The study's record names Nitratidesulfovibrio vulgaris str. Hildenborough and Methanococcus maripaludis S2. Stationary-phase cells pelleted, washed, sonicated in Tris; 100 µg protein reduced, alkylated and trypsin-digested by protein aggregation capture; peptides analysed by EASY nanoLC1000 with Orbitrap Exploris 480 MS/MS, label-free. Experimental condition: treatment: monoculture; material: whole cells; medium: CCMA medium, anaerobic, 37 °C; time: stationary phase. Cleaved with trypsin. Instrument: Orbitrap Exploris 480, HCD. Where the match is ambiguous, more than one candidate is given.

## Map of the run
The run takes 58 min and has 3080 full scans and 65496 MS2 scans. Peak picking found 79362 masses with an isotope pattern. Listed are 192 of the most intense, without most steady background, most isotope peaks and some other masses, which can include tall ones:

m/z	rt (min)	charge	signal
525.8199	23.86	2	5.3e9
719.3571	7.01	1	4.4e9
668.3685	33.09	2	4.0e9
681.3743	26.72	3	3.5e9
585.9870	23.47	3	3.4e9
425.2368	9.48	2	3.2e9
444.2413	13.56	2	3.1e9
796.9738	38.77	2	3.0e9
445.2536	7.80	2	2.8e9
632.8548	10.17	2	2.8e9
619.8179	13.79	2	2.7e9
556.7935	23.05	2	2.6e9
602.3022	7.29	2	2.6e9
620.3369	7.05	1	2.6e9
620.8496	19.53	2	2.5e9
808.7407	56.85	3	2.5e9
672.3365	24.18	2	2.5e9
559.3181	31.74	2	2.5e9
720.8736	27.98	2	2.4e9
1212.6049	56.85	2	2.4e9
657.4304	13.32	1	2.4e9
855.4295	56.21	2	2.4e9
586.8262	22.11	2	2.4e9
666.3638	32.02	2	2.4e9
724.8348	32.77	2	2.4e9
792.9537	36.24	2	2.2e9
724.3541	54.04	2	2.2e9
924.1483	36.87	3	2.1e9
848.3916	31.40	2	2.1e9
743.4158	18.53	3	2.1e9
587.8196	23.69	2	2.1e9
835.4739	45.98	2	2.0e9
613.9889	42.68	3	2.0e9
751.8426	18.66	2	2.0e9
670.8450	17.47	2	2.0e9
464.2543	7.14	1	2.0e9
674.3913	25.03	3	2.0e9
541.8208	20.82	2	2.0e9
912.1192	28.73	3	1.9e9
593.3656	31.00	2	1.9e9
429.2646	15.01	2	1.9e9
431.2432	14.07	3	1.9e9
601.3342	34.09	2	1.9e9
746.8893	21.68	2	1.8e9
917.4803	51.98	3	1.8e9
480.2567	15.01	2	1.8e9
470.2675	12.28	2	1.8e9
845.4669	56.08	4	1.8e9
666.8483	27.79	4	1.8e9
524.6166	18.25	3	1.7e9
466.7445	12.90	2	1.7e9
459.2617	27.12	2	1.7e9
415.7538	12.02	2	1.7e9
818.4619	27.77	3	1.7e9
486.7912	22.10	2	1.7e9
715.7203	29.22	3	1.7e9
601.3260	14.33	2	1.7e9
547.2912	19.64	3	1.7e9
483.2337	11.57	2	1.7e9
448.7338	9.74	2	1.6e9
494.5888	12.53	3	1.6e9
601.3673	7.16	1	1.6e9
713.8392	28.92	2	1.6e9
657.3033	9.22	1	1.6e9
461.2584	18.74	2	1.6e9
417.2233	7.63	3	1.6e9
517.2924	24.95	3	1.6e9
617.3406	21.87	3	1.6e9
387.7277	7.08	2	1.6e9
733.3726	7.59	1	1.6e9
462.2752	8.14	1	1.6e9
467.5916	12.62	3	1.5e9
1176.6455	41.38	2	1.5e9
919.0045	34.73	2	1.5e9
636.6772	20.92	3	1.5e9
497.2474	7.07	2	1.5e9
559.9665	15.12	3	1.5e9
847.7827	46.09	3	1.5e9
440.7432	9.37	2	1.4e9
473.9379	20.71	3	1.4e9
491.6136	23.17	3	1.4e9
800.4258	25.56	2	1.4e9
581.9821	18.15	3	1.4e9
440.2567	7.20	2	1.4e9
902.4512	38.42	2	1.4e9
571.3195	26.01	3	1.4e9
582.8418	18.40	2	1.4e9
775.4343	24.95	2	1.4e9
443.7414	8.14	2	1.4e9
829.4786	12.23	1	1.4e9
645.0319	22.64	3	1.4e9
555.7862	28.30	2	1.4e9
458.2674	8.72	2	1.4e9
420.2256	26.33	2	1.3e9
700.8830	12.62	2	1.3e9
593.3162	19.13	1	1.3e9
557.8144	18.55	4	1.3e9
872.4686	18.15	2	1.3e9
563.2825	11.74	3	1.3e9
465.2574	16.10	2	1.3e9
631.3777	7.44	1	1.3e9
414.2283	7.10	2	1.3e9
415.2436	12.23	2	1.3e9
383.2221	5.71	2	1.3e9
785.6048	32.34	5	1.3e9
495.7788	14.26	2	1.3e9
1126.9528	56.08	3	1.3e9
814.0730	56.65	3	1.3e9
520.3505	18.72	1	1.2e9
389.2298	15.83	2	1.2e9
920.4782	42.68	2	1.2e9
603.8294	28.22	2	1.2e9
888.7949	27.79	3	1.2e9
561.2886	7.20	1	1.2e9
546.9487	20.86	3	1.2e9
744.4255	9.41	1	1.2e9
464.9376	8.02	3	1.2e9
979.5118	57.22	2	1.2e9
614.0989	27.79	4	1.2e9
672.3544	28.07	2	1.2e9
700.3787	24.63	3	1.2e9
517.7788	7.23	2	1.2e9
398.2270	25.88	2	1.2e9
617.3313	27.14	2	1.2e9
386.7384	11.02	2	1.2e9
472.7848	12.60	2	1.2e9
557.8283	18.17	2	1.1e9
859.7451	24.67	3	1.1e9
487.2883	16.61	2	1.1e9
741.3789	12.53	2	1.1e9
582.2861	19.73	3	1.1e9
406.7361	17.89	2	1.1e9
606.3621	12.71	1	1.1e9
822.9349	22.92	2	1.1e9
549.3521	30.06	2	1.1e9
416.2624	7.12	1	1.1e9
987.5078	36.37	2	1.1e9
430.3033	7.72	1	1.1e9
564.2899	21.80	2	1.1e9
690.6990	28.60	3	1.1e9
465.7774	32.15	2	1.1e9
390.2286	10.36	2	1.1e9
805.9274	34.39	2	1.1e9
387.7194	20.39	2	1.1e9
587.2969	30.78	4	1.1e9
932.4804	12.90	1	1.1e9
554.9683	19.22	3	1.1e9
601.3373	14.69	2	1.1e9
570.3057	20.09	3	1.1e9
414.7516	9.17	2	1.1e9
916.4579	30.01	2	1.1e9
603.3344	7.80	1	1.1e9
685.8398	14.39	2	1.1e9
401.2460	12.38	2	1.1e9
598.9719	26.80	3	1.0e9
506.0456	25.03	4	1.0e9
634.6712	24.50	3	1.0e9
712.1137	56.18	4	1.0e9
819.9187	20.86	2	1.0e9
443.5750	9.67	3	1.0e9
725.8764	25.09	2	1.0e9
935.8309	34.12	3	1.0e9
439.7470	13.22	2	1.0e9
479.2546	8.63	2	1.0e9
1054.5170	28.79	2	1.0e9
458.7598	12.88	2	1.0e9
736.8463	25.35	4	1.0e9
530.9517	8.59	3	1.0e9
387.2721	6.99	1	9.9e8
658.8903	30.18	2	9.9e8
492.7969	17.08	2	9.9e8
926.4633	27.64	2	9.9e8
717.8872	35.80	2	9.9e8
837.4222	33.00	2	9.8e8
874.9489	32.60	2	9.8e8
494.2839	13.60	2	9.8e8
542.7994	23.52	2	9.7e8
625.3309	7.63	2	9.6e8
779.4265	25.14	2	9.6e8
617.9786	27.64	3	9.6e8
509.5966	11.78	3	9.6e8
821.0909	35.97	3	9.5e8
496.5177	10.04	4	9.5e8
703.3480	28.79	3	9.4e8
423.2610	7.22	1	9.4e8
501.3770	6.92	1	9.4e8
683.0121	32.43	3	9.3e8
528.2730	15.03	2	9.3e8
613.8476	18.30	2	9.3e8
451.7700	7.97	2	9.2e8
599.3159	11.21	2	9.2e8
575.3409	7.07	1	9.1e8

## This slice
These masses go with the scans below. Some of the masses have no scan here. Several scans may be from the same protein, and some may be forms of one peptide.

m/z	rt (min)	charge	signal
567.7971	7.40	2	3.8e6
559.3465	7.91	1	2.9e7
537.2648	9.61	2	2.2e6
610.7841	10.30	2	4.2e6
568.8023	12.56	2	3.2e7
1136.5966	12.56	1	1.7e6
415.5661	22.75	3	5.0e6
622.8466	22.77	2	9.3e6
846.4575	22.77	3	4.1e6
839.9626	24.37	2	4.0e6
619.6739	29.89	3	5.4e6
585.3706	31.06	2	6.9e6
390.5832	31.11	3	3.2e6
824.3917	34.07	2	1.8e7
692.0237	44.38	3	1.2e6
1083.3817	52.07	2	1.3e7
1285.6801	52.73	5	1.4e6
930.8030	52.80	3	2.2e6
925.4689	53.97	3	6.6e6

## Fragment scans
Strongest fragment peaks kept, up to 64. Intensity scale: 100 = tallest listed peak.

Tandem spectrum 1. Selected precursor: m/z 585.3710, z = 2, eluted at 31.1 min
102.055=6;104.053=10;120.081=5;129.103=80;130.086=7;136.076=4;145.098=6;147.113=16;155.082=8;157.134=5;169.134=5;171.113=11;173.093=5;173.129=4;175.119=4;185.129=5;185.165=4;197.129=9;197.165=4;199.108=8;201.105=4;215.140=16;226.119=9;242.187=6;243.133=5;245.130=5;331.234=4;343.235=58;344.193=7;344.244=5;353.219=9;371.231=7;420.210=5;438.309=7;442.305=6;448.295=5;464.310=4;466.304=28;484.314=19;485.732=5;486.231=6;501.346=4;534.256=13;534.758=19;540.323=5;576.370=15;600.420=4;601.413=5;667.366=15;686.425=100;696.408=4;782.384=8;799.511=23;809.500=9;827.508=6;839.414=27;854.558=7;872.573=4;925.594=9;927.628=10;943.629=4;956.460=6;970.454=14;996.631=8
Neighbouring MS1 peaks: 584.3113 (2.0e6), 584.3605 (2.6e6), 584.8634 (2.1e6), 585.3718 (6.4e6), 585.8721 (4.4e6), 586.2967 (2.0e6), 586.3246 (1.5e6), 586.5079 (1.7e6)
First choice: ELKIPFVPVK
Confidence: 99%
From: Putative transricptional regulator (MMP1100, Q6LY91)
Peak identities: 147.113 [y1], 343.235 [y3], 442.305 [y4], 686.425 [y6], 799.511 [y7], 464.310 [y8++], 243.133 [b2], 371.231 [b3], 484.314 [b4], 827.508 [b7], 129.103 [y1-H2O], 130.086 [y1-NH3], 353.219 [b3-H2O], 466.304 [b4-H2O], 809.500 [b7-H2O], 102.055 [a1], 215.140 [a2], 576.370 [prec-H2O++], 169.134 [internal VP-CO], 197.129 [internal VP], 242.187 [internal LK], 245.130 [internal PF], 540.323 [internal PFVPV], 120.081 [immonium F]

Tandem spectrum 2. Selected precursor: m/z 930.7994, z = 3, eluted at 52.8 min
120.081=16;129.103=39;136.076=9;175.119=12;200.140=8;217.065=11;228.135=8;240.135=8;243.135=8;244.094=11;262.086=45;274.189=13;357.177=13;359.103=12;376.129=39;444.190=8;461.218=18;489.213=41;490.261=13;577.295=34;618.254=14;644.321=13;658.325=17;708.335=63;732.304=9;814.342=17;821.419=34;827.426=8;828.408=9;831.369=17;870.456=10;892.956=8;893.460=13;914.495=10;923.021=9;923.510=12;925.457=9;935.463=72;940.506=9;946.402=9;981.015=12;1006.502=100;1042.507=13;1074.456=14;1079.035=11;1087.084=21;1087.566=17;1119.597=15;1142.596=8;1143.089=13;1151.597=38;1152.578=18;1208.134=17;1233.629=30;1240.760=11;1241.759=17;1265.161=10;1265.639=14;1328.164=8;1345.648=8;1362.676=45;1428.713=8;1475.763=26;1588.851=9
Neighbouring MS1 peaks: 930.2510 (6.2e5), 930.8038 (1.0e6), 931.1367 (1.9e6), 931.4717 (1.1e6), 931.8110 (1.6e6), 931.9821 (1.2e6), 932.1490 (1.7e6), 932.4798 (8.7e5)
First choice: M[Oxidation]NNIENVDQKLIENLANLMSSEVR
Confidence: 99%
From: Putative transricptional regulator (MMP1100, Q6LY91)
Peak identities: 175.119 [y1], 274.189 [y2], 490.261 [y4], 577.295 [y5], 708.335 [y6], 821.419 [y7], 935.463 [y8], 1006.502 [y9], 1119.597 [y10], 1233.629 [y11], 1362.676 [y12], 1475.763 [y13], 1588.851 [y14], 1087.084 [y19++], 1151.597 [y20++], 1208.134 [y21++], 1265.161 [y22++], 262.086 [b2], 376.129 [b3], 489.213 [b4], 618.254 [b5], 732.304 [b6], 831.369 [b7], 946.402 [b8], 1074.456 [b9], 658.325 [b11++], 1428.713 [b12], 892.956 [b15++], 1345.648 [y12-NH3], 914.495 [y16-NH3++], 1142.596 [y20-H2O++], 1143.089 [y20-NH3++], 359.103 [b3-NH3], 814.342 [b7-NH3], 461.218 [a4], 200.140 [internal NI-CO], 228.135 [internal NI], 243.135 [internal IE], 244.094 [internal EN], 357.177 [internal NIE], 893.460 [b15++ 13C]

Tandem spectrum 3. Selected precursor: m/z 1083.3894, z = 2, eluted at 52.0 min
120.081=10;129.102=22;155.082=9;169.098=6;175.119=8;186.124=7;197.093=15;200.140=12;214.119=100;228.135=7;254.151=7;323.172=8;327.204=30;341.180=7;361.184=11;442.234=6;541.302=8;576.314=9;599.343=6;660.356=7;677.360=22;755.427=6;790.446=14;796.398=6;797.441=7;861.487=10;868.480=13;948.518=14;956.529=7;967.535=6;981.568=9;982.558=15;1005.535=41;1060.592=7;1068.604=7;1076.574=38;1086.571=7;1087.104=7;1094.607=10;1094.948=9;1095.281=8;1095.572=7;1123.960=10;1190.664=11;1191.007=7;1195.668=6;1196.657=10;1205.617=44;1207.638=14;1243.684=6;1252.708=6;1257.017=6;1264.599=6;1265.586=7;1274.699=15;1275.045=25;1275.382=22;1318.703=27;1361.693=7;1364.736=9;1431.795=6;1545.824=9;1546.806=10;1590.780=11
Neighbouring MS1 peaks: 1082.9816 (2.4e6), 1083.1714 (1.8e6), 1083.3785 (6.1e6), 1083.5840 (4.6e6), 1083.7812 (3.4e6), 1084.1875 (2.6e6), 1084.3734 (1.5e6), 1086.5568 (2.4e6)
First choice: no confident match

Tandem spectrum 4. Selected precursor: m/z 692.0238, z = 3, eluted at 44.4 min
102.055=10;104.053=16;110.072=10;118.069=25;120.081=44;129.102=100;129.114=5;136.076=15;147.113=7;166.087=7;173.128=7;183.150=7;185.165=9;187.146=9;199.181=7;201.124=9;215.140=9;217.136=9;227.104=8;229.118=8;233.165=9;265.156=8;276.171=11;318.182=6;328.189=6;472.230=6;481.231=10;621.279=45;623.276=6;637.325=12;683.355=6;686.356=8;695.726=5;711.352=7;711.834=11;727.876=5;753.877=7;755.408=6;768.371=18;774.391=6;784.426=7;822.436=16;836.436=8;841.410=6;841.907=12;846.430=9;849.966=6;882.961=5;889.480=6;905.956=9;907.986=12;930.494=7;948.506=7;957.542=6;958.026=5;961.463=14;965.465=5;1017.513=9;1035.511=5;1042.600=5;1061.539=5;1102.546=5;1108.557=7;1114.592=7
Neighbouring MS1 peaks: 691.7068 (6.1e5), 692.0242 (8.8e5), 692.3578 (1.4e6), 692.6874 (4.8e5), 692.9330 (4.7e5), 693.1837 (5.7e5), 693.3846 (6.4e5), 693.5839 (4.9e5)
First choice: no reliable match

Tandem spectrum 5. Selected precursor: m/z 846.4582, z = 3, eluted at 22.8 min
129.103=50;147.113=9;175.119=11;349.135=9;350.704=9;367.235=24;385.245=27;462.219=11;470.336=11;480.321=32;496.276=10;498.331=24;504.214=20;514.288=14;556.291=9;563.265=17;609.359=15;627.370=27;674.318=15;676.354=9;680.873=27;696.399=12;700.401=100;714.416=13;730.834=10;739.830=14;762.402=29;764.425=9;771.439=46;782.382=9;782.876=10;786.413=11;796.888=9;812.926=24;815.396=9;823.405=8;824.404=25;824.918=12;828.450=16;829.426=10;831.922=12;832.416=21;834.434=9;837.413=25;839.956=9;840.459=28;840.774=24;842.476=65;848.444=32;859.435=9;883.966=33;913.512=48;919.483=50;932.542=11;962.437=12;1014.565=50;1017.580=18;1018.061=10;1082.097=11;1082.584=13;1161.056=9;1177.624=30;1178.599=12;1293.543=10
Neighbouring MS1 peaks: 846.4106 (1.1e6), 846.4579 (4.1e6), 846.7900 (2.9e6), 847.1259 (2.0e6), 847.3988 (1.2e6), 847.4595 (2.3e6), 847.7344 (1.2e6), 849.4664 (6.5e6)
First choice: MDKEGLGKKPYLYTAAAPSEIVR
Confidence: 99%
From: Putative transricptional regulator (MMP1100, Q6LY91)
Peak identities: 175.119 [y1], 700.401 [y6], 350.704 [y6++], 771.439 [y7], 842.476 [y8], 913.512 [y9], 1014.565 [y10], 1177.624 [y11], 839.956 [y15++], 1017.580 [y19++], 1082.097 [y20++], 504.214 [b4], 674.318 [b6], 859.435 [b8], 680.873 [b12++], 762.402 [b13++], 812.926 [b14++], 848.444 [b15++], 883.966 [b16++], 919.483 [b17++], 840.459 [prec-H2O+++], 840.774 [prec-NH3+++]

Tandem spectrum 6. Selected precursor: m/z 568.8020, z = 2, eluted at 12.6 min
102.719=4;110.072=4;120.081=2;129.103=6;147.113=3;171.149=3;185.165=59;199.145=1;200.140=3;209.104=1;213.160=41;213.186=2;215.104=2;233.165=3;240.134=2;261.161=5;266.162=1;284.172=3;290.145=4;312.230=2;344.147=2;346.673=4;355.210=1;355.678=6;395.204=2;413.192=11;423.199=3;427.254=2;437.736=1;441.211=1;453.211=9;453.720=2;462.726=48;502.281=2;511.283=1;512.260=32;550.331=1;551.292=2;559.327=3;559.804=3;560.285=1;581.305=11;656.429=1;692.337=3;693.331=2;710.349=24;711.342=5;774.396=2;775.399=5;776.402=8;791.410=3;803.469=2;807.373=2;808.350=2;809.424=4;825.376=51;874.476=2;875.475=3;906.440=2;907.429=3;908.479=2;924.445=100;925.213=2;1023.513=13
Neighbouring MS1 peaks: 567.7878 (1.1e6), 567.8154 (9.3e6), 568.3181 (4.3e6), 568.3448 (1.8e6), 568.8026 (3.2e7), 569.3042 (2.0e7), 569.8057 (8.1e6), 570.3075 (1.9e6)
First choice: IVVDEKYRD
Confidence: 99%
From: Putative transricptional regulator (MMP1100, Q6LY91)
Peak identities: 290.145 [y2], 453.211 [y3], 581.305 [y4], 710.349 [y5], 355.678 [y5++], 825.376 [y6], 413.192 [y6++], 924.445 [y7], 462.726 [y7++], 1023.513 [y8], 512.260 [y8++], 213.160 [b2], 312.230 [b3], 427.254 [b4], 502.281 [b8++], 692.337 [y5-H2O], 346.673 [y5-H2O++], 808.350 [y6-NH3], 906.440 [y7-H2O], 453.720 [y7-H2O++], 185.165 [a2], 560.285 [prec-NH3++], 171.149 [internal VV-CO], 199.145 [internal VV], 215.104 [internal VD], 344.147 [internal VDE]

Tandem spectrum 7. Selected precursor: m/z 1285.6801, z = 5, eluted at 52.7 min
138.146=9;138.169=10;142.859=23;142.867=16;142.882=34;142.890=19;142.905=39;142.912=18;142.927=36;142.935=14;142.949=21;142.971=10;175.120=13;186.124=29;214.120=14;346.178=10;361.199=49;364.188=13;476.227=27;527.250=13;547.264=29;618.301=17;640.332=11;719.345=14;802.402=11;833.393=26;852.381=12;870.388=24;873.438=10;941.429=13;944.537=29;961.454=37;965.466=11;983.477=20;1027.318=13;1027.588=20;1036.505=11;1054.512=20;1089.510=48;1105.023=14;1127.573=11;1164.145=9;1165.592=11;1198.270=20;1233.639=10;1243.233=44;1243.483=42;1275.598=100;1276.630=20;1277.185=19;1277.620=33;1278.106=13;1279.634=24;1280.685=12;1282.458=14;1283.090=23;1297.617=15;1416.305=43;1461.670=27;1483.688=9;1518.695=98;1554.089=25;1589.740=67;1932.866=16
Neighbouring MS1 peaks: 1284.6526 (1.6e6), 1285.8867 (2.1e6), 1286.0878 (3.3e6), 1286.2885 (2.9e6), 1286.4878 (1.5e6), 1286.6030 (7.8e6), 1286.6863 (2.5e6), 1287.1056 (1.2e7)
First choice: no reliable match

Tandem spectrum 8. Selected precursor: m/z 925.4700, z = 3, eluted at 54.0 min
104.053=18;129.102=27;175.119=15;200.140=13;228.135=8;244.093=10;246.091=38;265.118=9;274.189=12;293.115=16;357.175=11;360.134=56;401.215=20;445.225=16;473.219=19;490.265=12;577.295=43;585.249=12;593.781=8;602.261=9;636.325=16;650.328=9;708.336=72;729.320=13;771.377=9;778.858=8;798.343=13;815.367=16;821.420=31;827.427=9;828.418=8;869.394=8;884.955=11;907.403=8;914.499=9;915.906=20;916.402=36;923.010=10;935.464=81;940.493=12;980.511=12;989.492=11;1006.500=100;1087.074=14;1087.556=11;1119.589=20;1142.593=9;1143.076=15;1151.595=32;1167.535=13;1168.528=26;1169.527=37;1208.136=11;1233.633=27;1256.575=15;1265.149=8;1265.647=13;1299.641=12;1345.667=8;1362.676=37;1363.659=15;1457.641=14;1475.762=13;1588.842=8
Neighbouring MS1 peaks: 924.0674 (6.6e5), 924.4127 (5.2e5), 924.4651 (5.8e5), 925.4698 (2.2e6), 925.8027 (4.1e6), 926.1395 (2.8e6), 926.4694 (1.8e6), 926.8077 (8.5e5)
Against scan 2, the neutral mass is about 15.99 Da lighter. The peaks in common include scan 2's y11, y12, y13, y14, y19++, y20++, y21++ and y22++. Shifted by that mass: scan 2's b2 to 246.091, b3 to 360.134, b4 to 473.219, b5 to 602.261, b7 to 815.367.
First choice: MNNIENVDQKLIENLANLMSSEVR
Confidence: 99%
From: Putative transricptional regulator (MMP1100, Q6LY91)
Peak identities: 175.119 [y1], 274.189 [y2], 490.265 [y4], 577.295 [y5], 708.336 [y6], 821.420 [y7], 935.464 [y8], 1006.500 [y9], 1119.589 [y10], 1233.633 [y11], 1362.676 [y12], 1475.762 [y13], 1588.842 [y14], 923.010 [y16++], 980.511 [y17++], 1087.074 [y19++], 1151.595 [y20++], 1208.136 [y21++], 1265.149 [y22++], 246.091 [b2], 360.134 [b3], 473.219 [b4], 602.261 [b5], 815.367 [b7], 593.781 [b10++], 1299.641 [b11], 650.328 [b11++], 771.377 [b13++], 828.418 [b14++], 884.955 [b15++], 1143.076 [b20++], 914.499 [y16-NH3++], 1142.593 [y20-H2O++], 798.343 [b7-NH3], 1169.527 [b10-NH3], 445.225 [a4], 200.140 [internal NI-CO], 228.135 [internal NI], 244.093 [internal EN], 357.175 [internal NIE], 104.053 [immonium M], 1265.647 [y22++ 13C]

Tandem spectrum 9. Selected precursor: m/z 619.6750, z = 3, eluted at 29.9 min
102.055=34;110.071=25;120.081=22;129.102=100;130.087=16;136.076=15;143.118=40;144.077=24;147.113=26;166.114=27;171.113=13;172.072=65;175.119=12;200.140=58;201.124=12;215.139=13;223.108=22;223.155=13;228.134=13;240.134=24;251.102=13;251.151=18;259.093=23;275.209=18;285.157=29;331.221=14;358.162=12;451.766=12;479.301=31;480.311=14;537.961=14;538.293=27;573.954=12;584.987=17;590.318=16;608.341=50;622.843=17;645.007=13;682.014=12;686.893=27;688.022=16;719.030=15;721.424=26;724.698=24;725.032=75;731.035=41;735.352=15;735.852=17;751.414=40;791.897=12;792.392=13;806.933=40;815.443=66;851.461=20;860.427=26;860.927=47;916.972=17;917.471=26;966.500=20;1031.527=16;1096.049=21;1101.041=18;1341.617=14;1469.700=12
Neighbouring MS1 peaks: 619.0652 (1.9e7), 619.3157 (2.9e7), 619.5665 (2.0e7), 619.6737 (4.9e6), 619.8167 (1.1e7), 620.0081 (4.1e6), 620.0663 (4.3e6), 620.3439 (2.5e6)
First choice: NIQEKLNDLIMVDRR
Confidence: 98%
From: Putative transricptional regulator (MMP1100, Q6LY91)
Peak identities: 175.119 [y1], 331.221 [y2], 166.114 [y2++], 451.766 [y7++], 622.843 [y10++], 686.893 [y11++], 751.414 [y12++], 815.443 [y13++], 228.134 [b2], 806.933 [y13-NH3++], 200.140 [a2], 102.055 [immonium E]
Probably co-isolated: NGIEEVIHIKMEDDEIEGFKK/4 at m/z 619.07, with 147.113 [y1], 172.072 [b2], 275.209 [y2], 285.157 [b3], 479.301 [y4], 608.341 [y5], 721.424 [y6]

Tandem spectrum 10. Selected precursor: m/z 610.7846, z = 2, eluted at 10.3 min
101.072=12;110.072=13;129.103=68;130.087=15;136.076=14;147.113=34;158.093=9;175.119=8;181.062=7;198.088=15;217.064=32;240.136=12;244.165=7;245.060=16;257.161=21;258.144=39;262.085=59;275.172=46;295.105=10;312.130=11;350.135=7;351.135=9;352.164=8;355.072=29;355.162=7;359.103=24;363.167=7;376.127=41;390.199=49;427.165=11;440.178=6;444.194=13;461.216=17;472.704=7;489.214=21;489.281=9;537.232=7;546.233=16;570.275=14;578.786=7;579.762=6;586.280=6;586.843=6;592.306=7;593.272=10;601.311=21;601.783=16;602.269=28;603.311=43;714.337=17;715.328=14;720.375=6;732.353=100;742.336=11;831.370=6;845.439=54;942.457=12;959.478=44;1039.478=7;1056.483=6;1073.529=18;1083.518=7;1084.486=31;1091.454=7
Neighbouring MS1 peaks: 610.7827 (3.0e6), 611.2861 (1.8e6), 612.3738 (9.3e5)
Against scan 2, the neutral mass is about 1569.82 Da lighter. The peaks in common include scan 2's b2, b3, b4 and b7.
First choice: M[Oxidation]NNIENVDQK
Confidence: 99%
From: Putative transricptional regulator (MMP1100, Q6LY91)
Peak identities: 147.113 [y1], 275.172 [y2], 390.199 [y3], 603.311 [y5], 732.353 [y6], 845.439 [y7], 959.478 [y8], 1073.529 [y9], 262.085 [b2], 376.127 [b3], 489.214 [b4], 831.370 [b7], 129.103 [y1-H2O], 130.087 [y1-NH3], 257.161 [y2-H2O], 258.144 [y2-NH3], 586.280 [y5-NH3], 714.337 [y6-H2O], 715.328 [y6-NH3], 942.457 [y8-NH3], 198.088 [b2-CH4SO], 245.060 [b2-NH3], 312.130 [b3-CH4SO], 359.103 [b3-NH3], 461.216 [a4], 578.786 [prec-CH4SO++], 601.783 [prec-H2O++], 602.269 [prec-NH3++], 101.072 [immonium Q]

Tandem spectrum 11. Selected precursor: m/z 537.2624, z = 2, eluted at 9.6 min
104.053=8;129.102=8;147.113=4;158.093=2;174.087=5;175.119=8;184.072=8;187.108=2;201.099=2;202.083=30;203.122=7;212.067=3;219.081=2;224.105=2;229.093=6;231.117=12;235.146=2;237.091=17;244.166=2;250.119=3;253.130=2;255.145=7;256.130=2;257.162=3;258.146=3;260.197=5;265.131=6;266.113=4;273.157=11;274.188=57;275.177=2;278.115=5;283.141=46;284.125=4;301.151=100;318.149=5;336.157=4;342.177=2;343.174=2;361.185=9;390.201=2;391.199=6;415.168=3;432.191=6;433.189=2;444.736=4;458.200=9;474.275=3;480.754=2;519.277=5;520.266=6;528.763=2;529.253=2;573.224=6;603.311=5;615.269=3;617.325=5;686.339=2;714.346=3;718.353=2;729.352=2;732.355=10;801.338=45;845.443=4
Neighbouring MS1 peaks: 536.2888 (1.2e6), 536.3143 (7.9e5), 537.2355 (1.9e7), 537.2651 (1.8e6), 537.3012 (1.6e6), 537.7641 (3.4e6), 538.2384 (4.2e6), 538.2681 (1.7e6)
Compared with scan 10, the neutral mass is about 147.04 Da lighter. Recurring here: scan 10's y1, y2, y3, y5, y6 and y7. Shifted by that mass: scan 10's b4 to 342.177 (b3 here).
First choice: NNIENVDQK
Confidence: 90%
From: Putative transricptional regulator (MMP1100, Q6LY91)
Peak identities: 147.113 [y1], 275.177 [y2], 390.201 [y3], 603.311 [y5], 732.355 [y6], 845.443 [y7], 229.093 [b2], 342.177 [b3], 129.102 [y1-H2O], 257.162 [y2-H2O], 258.146 [y2-NH3], 714.346 [y6-H2O], 212.067 [b2-NH3], 201.099 [a2]

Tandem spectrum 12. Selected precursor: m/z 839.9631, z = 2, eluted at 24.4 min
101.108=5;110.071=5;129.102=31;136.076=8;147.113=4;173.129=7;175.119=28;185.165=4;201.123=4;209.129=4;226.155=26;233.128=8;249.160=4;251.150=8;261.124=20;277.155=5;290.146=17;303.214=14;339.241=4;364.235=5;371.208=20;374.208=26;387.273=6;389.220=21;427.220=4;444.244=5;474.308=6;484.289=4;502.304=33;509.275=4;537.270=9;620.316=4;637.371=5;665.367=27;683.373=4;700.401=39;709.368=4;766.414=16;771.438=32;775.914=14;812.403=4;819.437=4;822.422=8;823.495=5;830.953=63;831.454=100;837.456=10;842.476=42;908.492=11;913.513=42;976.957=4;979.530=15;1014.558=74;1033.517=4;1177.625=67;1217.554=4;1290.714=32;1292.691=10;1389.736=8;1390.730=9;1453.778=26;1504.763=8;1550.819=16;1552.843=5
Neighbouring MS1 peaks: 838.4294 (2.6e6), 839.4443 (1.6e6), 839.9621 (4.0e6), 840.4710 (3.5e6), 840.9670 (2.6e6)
Against scan 5, this peptide measures about 858.44 Da lighter. The peaks in common include scan 5's y1, y6, y7, y8, y9, y10 and y11.
First choice: KPYLYTAAAPSEIVR
Confidence: 99%
From: Putative transricptional regulator (MMP1100, Q6LY91)
Peak identities: 175.119 [y1], 387.273 [y3], 700.401 [y6], 771.438 [y7], 842.476 [y8], 913.513 [y9], 1014.558 [y10], 1177.625 [y11], 1290.714 [y12], 1453.778 [y13], 1550.819 [y14], 775.914 [y14++], 226.155 [b2], 389.220 [b3], 502.304 [b4], 665.367 [b5], 766.414 [b6], 837.456 [b7], 908.492 [b8], 979.530 [b9], 683.373 [y6-NH3], 209.129 [b2-NH3], 371.208 [b3-H2O], 484.289 [b4-H2O], 819.437 [b7-H2O], 101.108 [a1], 474.308 [a4], 637.371 [a5], 830.953 [prec-H2O++], 831.454 [prec-NH3++], 233.128 [internal PY-CO], 249.160 [internal YL-CO], 261.124 [internal PY], 277.155 [internal YL], 374.208 [internal PYL], 427.220 [internal PSEI], 537.270 [internal PYLY], 136.076 [immonium Y]

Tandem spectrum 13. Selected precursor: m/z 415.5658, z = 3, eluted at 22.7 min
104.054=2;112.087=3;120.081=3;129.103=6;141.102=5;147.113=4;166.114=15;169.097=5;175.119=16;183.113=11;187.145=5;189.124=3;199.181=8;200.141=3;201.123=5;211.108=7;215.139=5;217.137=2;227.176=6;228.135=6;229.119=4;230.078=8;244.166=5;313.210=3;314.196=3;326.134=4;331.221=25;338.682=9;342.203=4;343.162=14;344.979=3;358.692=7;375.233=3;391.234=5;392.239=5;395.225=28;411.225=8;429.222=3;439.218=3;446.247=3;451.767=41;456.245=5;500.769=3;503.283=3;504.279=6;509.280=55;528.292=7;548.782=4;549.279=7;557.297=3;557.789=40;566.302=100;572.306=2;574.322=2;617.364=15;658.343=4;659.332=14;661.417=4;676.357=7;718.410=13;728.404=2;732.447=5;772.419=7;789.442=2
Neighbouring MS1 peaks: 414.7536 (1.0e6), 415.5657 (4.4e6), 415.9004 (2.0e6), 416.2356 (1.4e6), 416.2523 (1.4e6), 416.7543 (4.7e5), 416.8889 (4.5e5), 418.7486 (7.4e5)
Relative to scan 9, this peptide measures about 612.33 Da lighter. Recurring here: scan 9's y1, y2, y2++ and y7++. Moved by the same mass, divided by the ion's charge: that scan's y13++ to 509.280 (y8++ here).
First choice: LNDLIMVDRR
Confidence: 99%
From: Putative transricptional regulator (MMP1100, Q6LY91)
Peak identities: 175.119 [y1], 331.221 [y2], 166.114 [y2++], 446.247 [y3], 676.357 [y5], 338.682 [y5++], 789.442 [y6], 395.225 [y6++], 451.767 [y7++], 509.280 [y8++], 566.302 [y9++], 228.135 [b2], 343.162 [b3], 456.245 [b4], 313.210 [y2-H2O], 314.196 [y2-NH3], 429.222 [y3-NH3], 528.292 [y4-NH3], 658.343 [y5-H2O], 659.332 [y5-NH3], 772.419 [y6-NH3], 500.769 [y8-NH3++], 557.297 [y9-H2O++], 557.789 [y9-NH3++], 211.108 [b2-NH3], 326.134 [b3-NH3], 439.218 [b4-NH3], 200.141 [a2], 199.181 [internal LI-CO], 201.123 [internal DL-CO], 227.176 [internal LI], 229.119 [internal DL], 230.078 [internal ND], 342.203 [internal DLI], 104.054 [immonium M], 112.087 [immonium R-NH3]

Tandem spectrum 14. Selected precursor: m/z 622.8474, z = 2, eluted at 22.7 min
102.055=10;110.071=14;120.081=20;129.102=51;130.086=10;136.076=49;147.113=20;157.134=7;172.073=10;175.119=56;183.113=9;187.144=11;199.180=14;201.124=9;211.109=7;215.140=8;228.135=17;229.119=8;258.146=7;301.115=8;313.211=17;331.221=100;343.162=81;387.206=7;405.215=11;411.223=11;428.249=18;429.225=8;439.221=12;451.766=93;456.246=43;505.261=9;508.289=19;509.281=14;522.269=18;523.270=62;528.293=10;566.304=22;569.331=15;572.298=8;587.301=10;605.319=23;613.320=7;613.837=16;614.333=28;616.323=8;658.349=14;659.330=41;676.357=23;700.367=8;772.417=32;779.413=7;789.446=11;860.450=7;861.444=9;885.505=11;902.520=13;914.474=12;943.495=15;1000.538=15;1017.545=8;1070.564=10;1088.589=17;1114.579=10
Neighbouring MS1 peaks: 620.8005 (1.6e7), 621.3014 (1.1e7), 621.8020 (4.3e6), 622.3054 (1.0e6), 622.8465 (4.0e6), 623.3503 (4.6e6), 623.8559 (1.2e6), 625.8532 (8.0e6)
Same neutral mass as scan 13, in a different charge state and at about the same time. Recurring here: that scan's b4, y1, y2, y5, y6, y7++, y8++ and y9++.
First choice: LNDLIMVDRR
Confidence: 99%
From: Putative transricptional regulator (MMP1100, Q6LY91)
Peak identities: 175.119 [y1], 331.221 [y2], 676.357 [y5], 789.446 [y6], 902.520 [y7], 451.766 [y7++], 1017.545 [y8], 509.281 [y8++], 566.304 [y9++], 228.135 [b2], 343.162 [b3], 456.246 [b4], 569.331 [b5], 700.367 [b6], 914.474 [b8], 1070.564 [b9], 313.211 [y2-H2O], 429.225 [y3-NH3], 528.293 [y4-NH3], 658.349 [y5-H2O], 659.330 [y5-NH3], 772.417 [y6-NH3], 885.505 [y7-NH3], 1000.538 [y8-NH3], 1114.579 [y9-NH3], 211.109 [b2-NH3], 439.221 [b4-NH3], 428.249 [a4], 613.837 [prec-H2O++], 614.333 [prec-NH3++], 201.124 [internal DL-CO], 229.119 [internal DL]

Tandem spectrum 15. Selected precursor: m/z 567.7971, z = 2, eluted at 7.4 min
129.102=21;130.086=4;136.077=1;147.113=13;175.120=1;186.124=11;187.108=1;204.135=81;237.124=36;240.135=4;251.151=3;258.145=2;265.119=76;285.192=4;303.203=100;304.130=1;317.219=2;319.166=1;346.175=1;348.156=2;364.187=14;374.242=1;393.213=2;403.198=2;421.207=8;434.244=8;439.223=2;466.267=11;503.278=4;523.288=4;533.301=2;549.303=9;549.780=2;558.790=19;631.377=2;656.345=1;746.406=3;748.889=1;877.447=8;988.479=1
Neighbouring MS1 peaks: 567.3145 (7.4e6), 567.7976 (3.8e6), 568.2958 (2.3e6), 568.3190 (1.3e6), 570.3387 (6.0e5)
First choice: EKMDKEGLGK
Confidence: 99%
From: Putative transricptional regulator (MMP1100, Q6LY91)
Peak identities: 147.113 [y1], 204.135 [y2], 317.219 [y3], 374.242 [y4], 503.278 [y5], 631.377 [y6], 746.406 [y7], 877.447 [y8], 439.223 [y8++], 258.145 [b2], 988.479 [b9], 129.102 [y1-H2O], 130.086 [y1-NH3], 186.124 [y2-H2O], 187.108 [y2-NH3], 240.135 [b2-H2O], 558.790 [prec-H2O++]

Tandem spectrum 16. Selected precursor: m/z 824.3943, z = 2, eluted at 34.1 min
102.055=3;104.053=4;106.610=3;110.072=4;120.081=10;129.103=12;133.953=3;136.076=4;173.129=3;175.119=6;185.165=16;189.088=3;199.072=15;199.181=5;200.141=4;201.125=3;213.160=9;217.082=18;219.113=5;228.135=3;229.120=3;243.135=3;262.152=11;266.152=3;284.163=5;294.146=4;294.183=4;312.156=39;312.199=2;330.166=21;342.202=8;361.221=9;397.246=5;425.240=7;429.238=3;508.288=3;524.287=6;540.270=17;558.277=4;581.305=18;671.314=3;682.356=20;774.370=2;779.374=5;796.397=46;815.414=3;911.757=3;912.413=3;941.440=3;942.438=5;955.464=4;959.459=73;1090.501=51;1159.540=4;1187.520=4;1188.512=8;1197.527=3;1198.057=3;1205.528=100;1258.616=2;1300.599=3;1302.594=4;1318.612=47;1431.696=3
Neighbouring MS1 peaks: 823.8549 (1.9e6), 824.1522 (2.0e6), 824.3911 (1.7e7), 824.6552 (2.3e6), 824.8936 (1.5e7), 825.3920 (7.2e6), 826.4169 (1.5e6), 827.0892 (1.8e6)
First choice: ESILDMYNTGYVSR
Confidence: 99%
From: Putative transricptional regulator (MMP1100, Q6LY91)
Peak identities: 175.119 [y1], 262.152 [y2], 361.221 [y3], 524.287 [y4], 581.305 [y5], 682.356 [y6], 796.397 [y7], 959.459 [y8], 1090.501 [y9], 1205.528 [y10], 1318.612 [y11], 1431.696 [y12], 217.082 [b2], 330.166 [b3], 558.277 [b5], 779.374 [y7-NH3], 942.438 [y8-NH3], 1187.520 [y10-H2O], 1188.512 [y10-NH3], 1300.599 [y11-H2O], 199.072 [b2-H2O], 312.156 [b3-H2O], 425.240 [b4-H2O], 540.270 [b5-H2O], 671.314 [b6-H2O], 102.055 [a1], 189.088 [a2], 173.129 [internal SI-CO], 201.125 [internal SI], 229.120 [internal LD], 342.202 [internal ILD], 429.238 [internal SILD], 104.053 [immonium M], 136.076 [immonium Y]

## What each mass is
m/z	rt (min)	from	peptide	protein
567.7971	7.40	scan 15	EKMDKEGLGK	Putative transricptional regulator (Q6LY91)
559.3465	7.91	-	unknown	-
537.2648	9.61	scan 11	NNIENVDQK	Putative transricptional regulator (Q6LY91)
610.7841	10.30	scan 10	M[Oxidation]NNIENVDQK	Putative transricptional regulator (Q6LY91)
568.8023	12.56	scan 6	IVVDEKYRD	Putative transricptional regulator (Q6LY91)
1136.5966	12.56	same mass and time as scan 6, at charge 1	IVVDEKYRD	Putative transricptional regulator (Q6LY91)
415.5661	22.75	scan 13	LNDLIMVDRR	Putative transricptional regulator (Q6LY91)
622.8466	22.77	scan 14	LNDLIMVDRR	Putative transricptional regulator (Q6LY91)
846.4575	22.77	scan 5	MDKEGLGKKPYLYTAAAPSEIVR	Putative transricptional regulator (Q6LY91)
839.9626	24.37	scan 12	KPYLYTAAAPSEIVR	Putative transricptional regulator (Q6LY91)
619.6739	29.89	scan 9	NIQEKLNDLIMVDRR	Putative transricptional regulator (Q6LY91)
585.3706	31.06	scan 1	ELKIPFVPVK	Putative transricptional regulator (Q6LY91)
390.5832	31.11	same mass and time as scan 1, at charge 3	ELKIPFVPVK	Putative transricptional regulator (Q6LY91)
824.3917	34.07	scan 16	ESILDMYNTGYVSR	Putative transricptional regulator (Q6LY91)
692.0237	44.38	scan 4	unknown	-
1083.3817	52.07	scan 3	unknown	-
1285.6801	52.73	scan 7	unknown	-
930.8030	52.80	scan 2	M[Oxidation]NNIENVDQKLIENLANLMSSEVR	Putative transricptional regulator (Q6LY91)
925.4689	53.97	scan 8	MNNIENVDQKLIENLANLMSSEVR	Putative transricptional regulator (Q6LY91)

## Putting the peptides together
- Scans 1, 2, 5, 6, 8, 9, 10, 11, 12, 13, 14, 15 and 16: 11 peptides of Putative transricptional regulator (MMP1100, Q6LY91). These scans cover residues 1-24, 55-93, 98-112 and 117-135 of its 135 residues.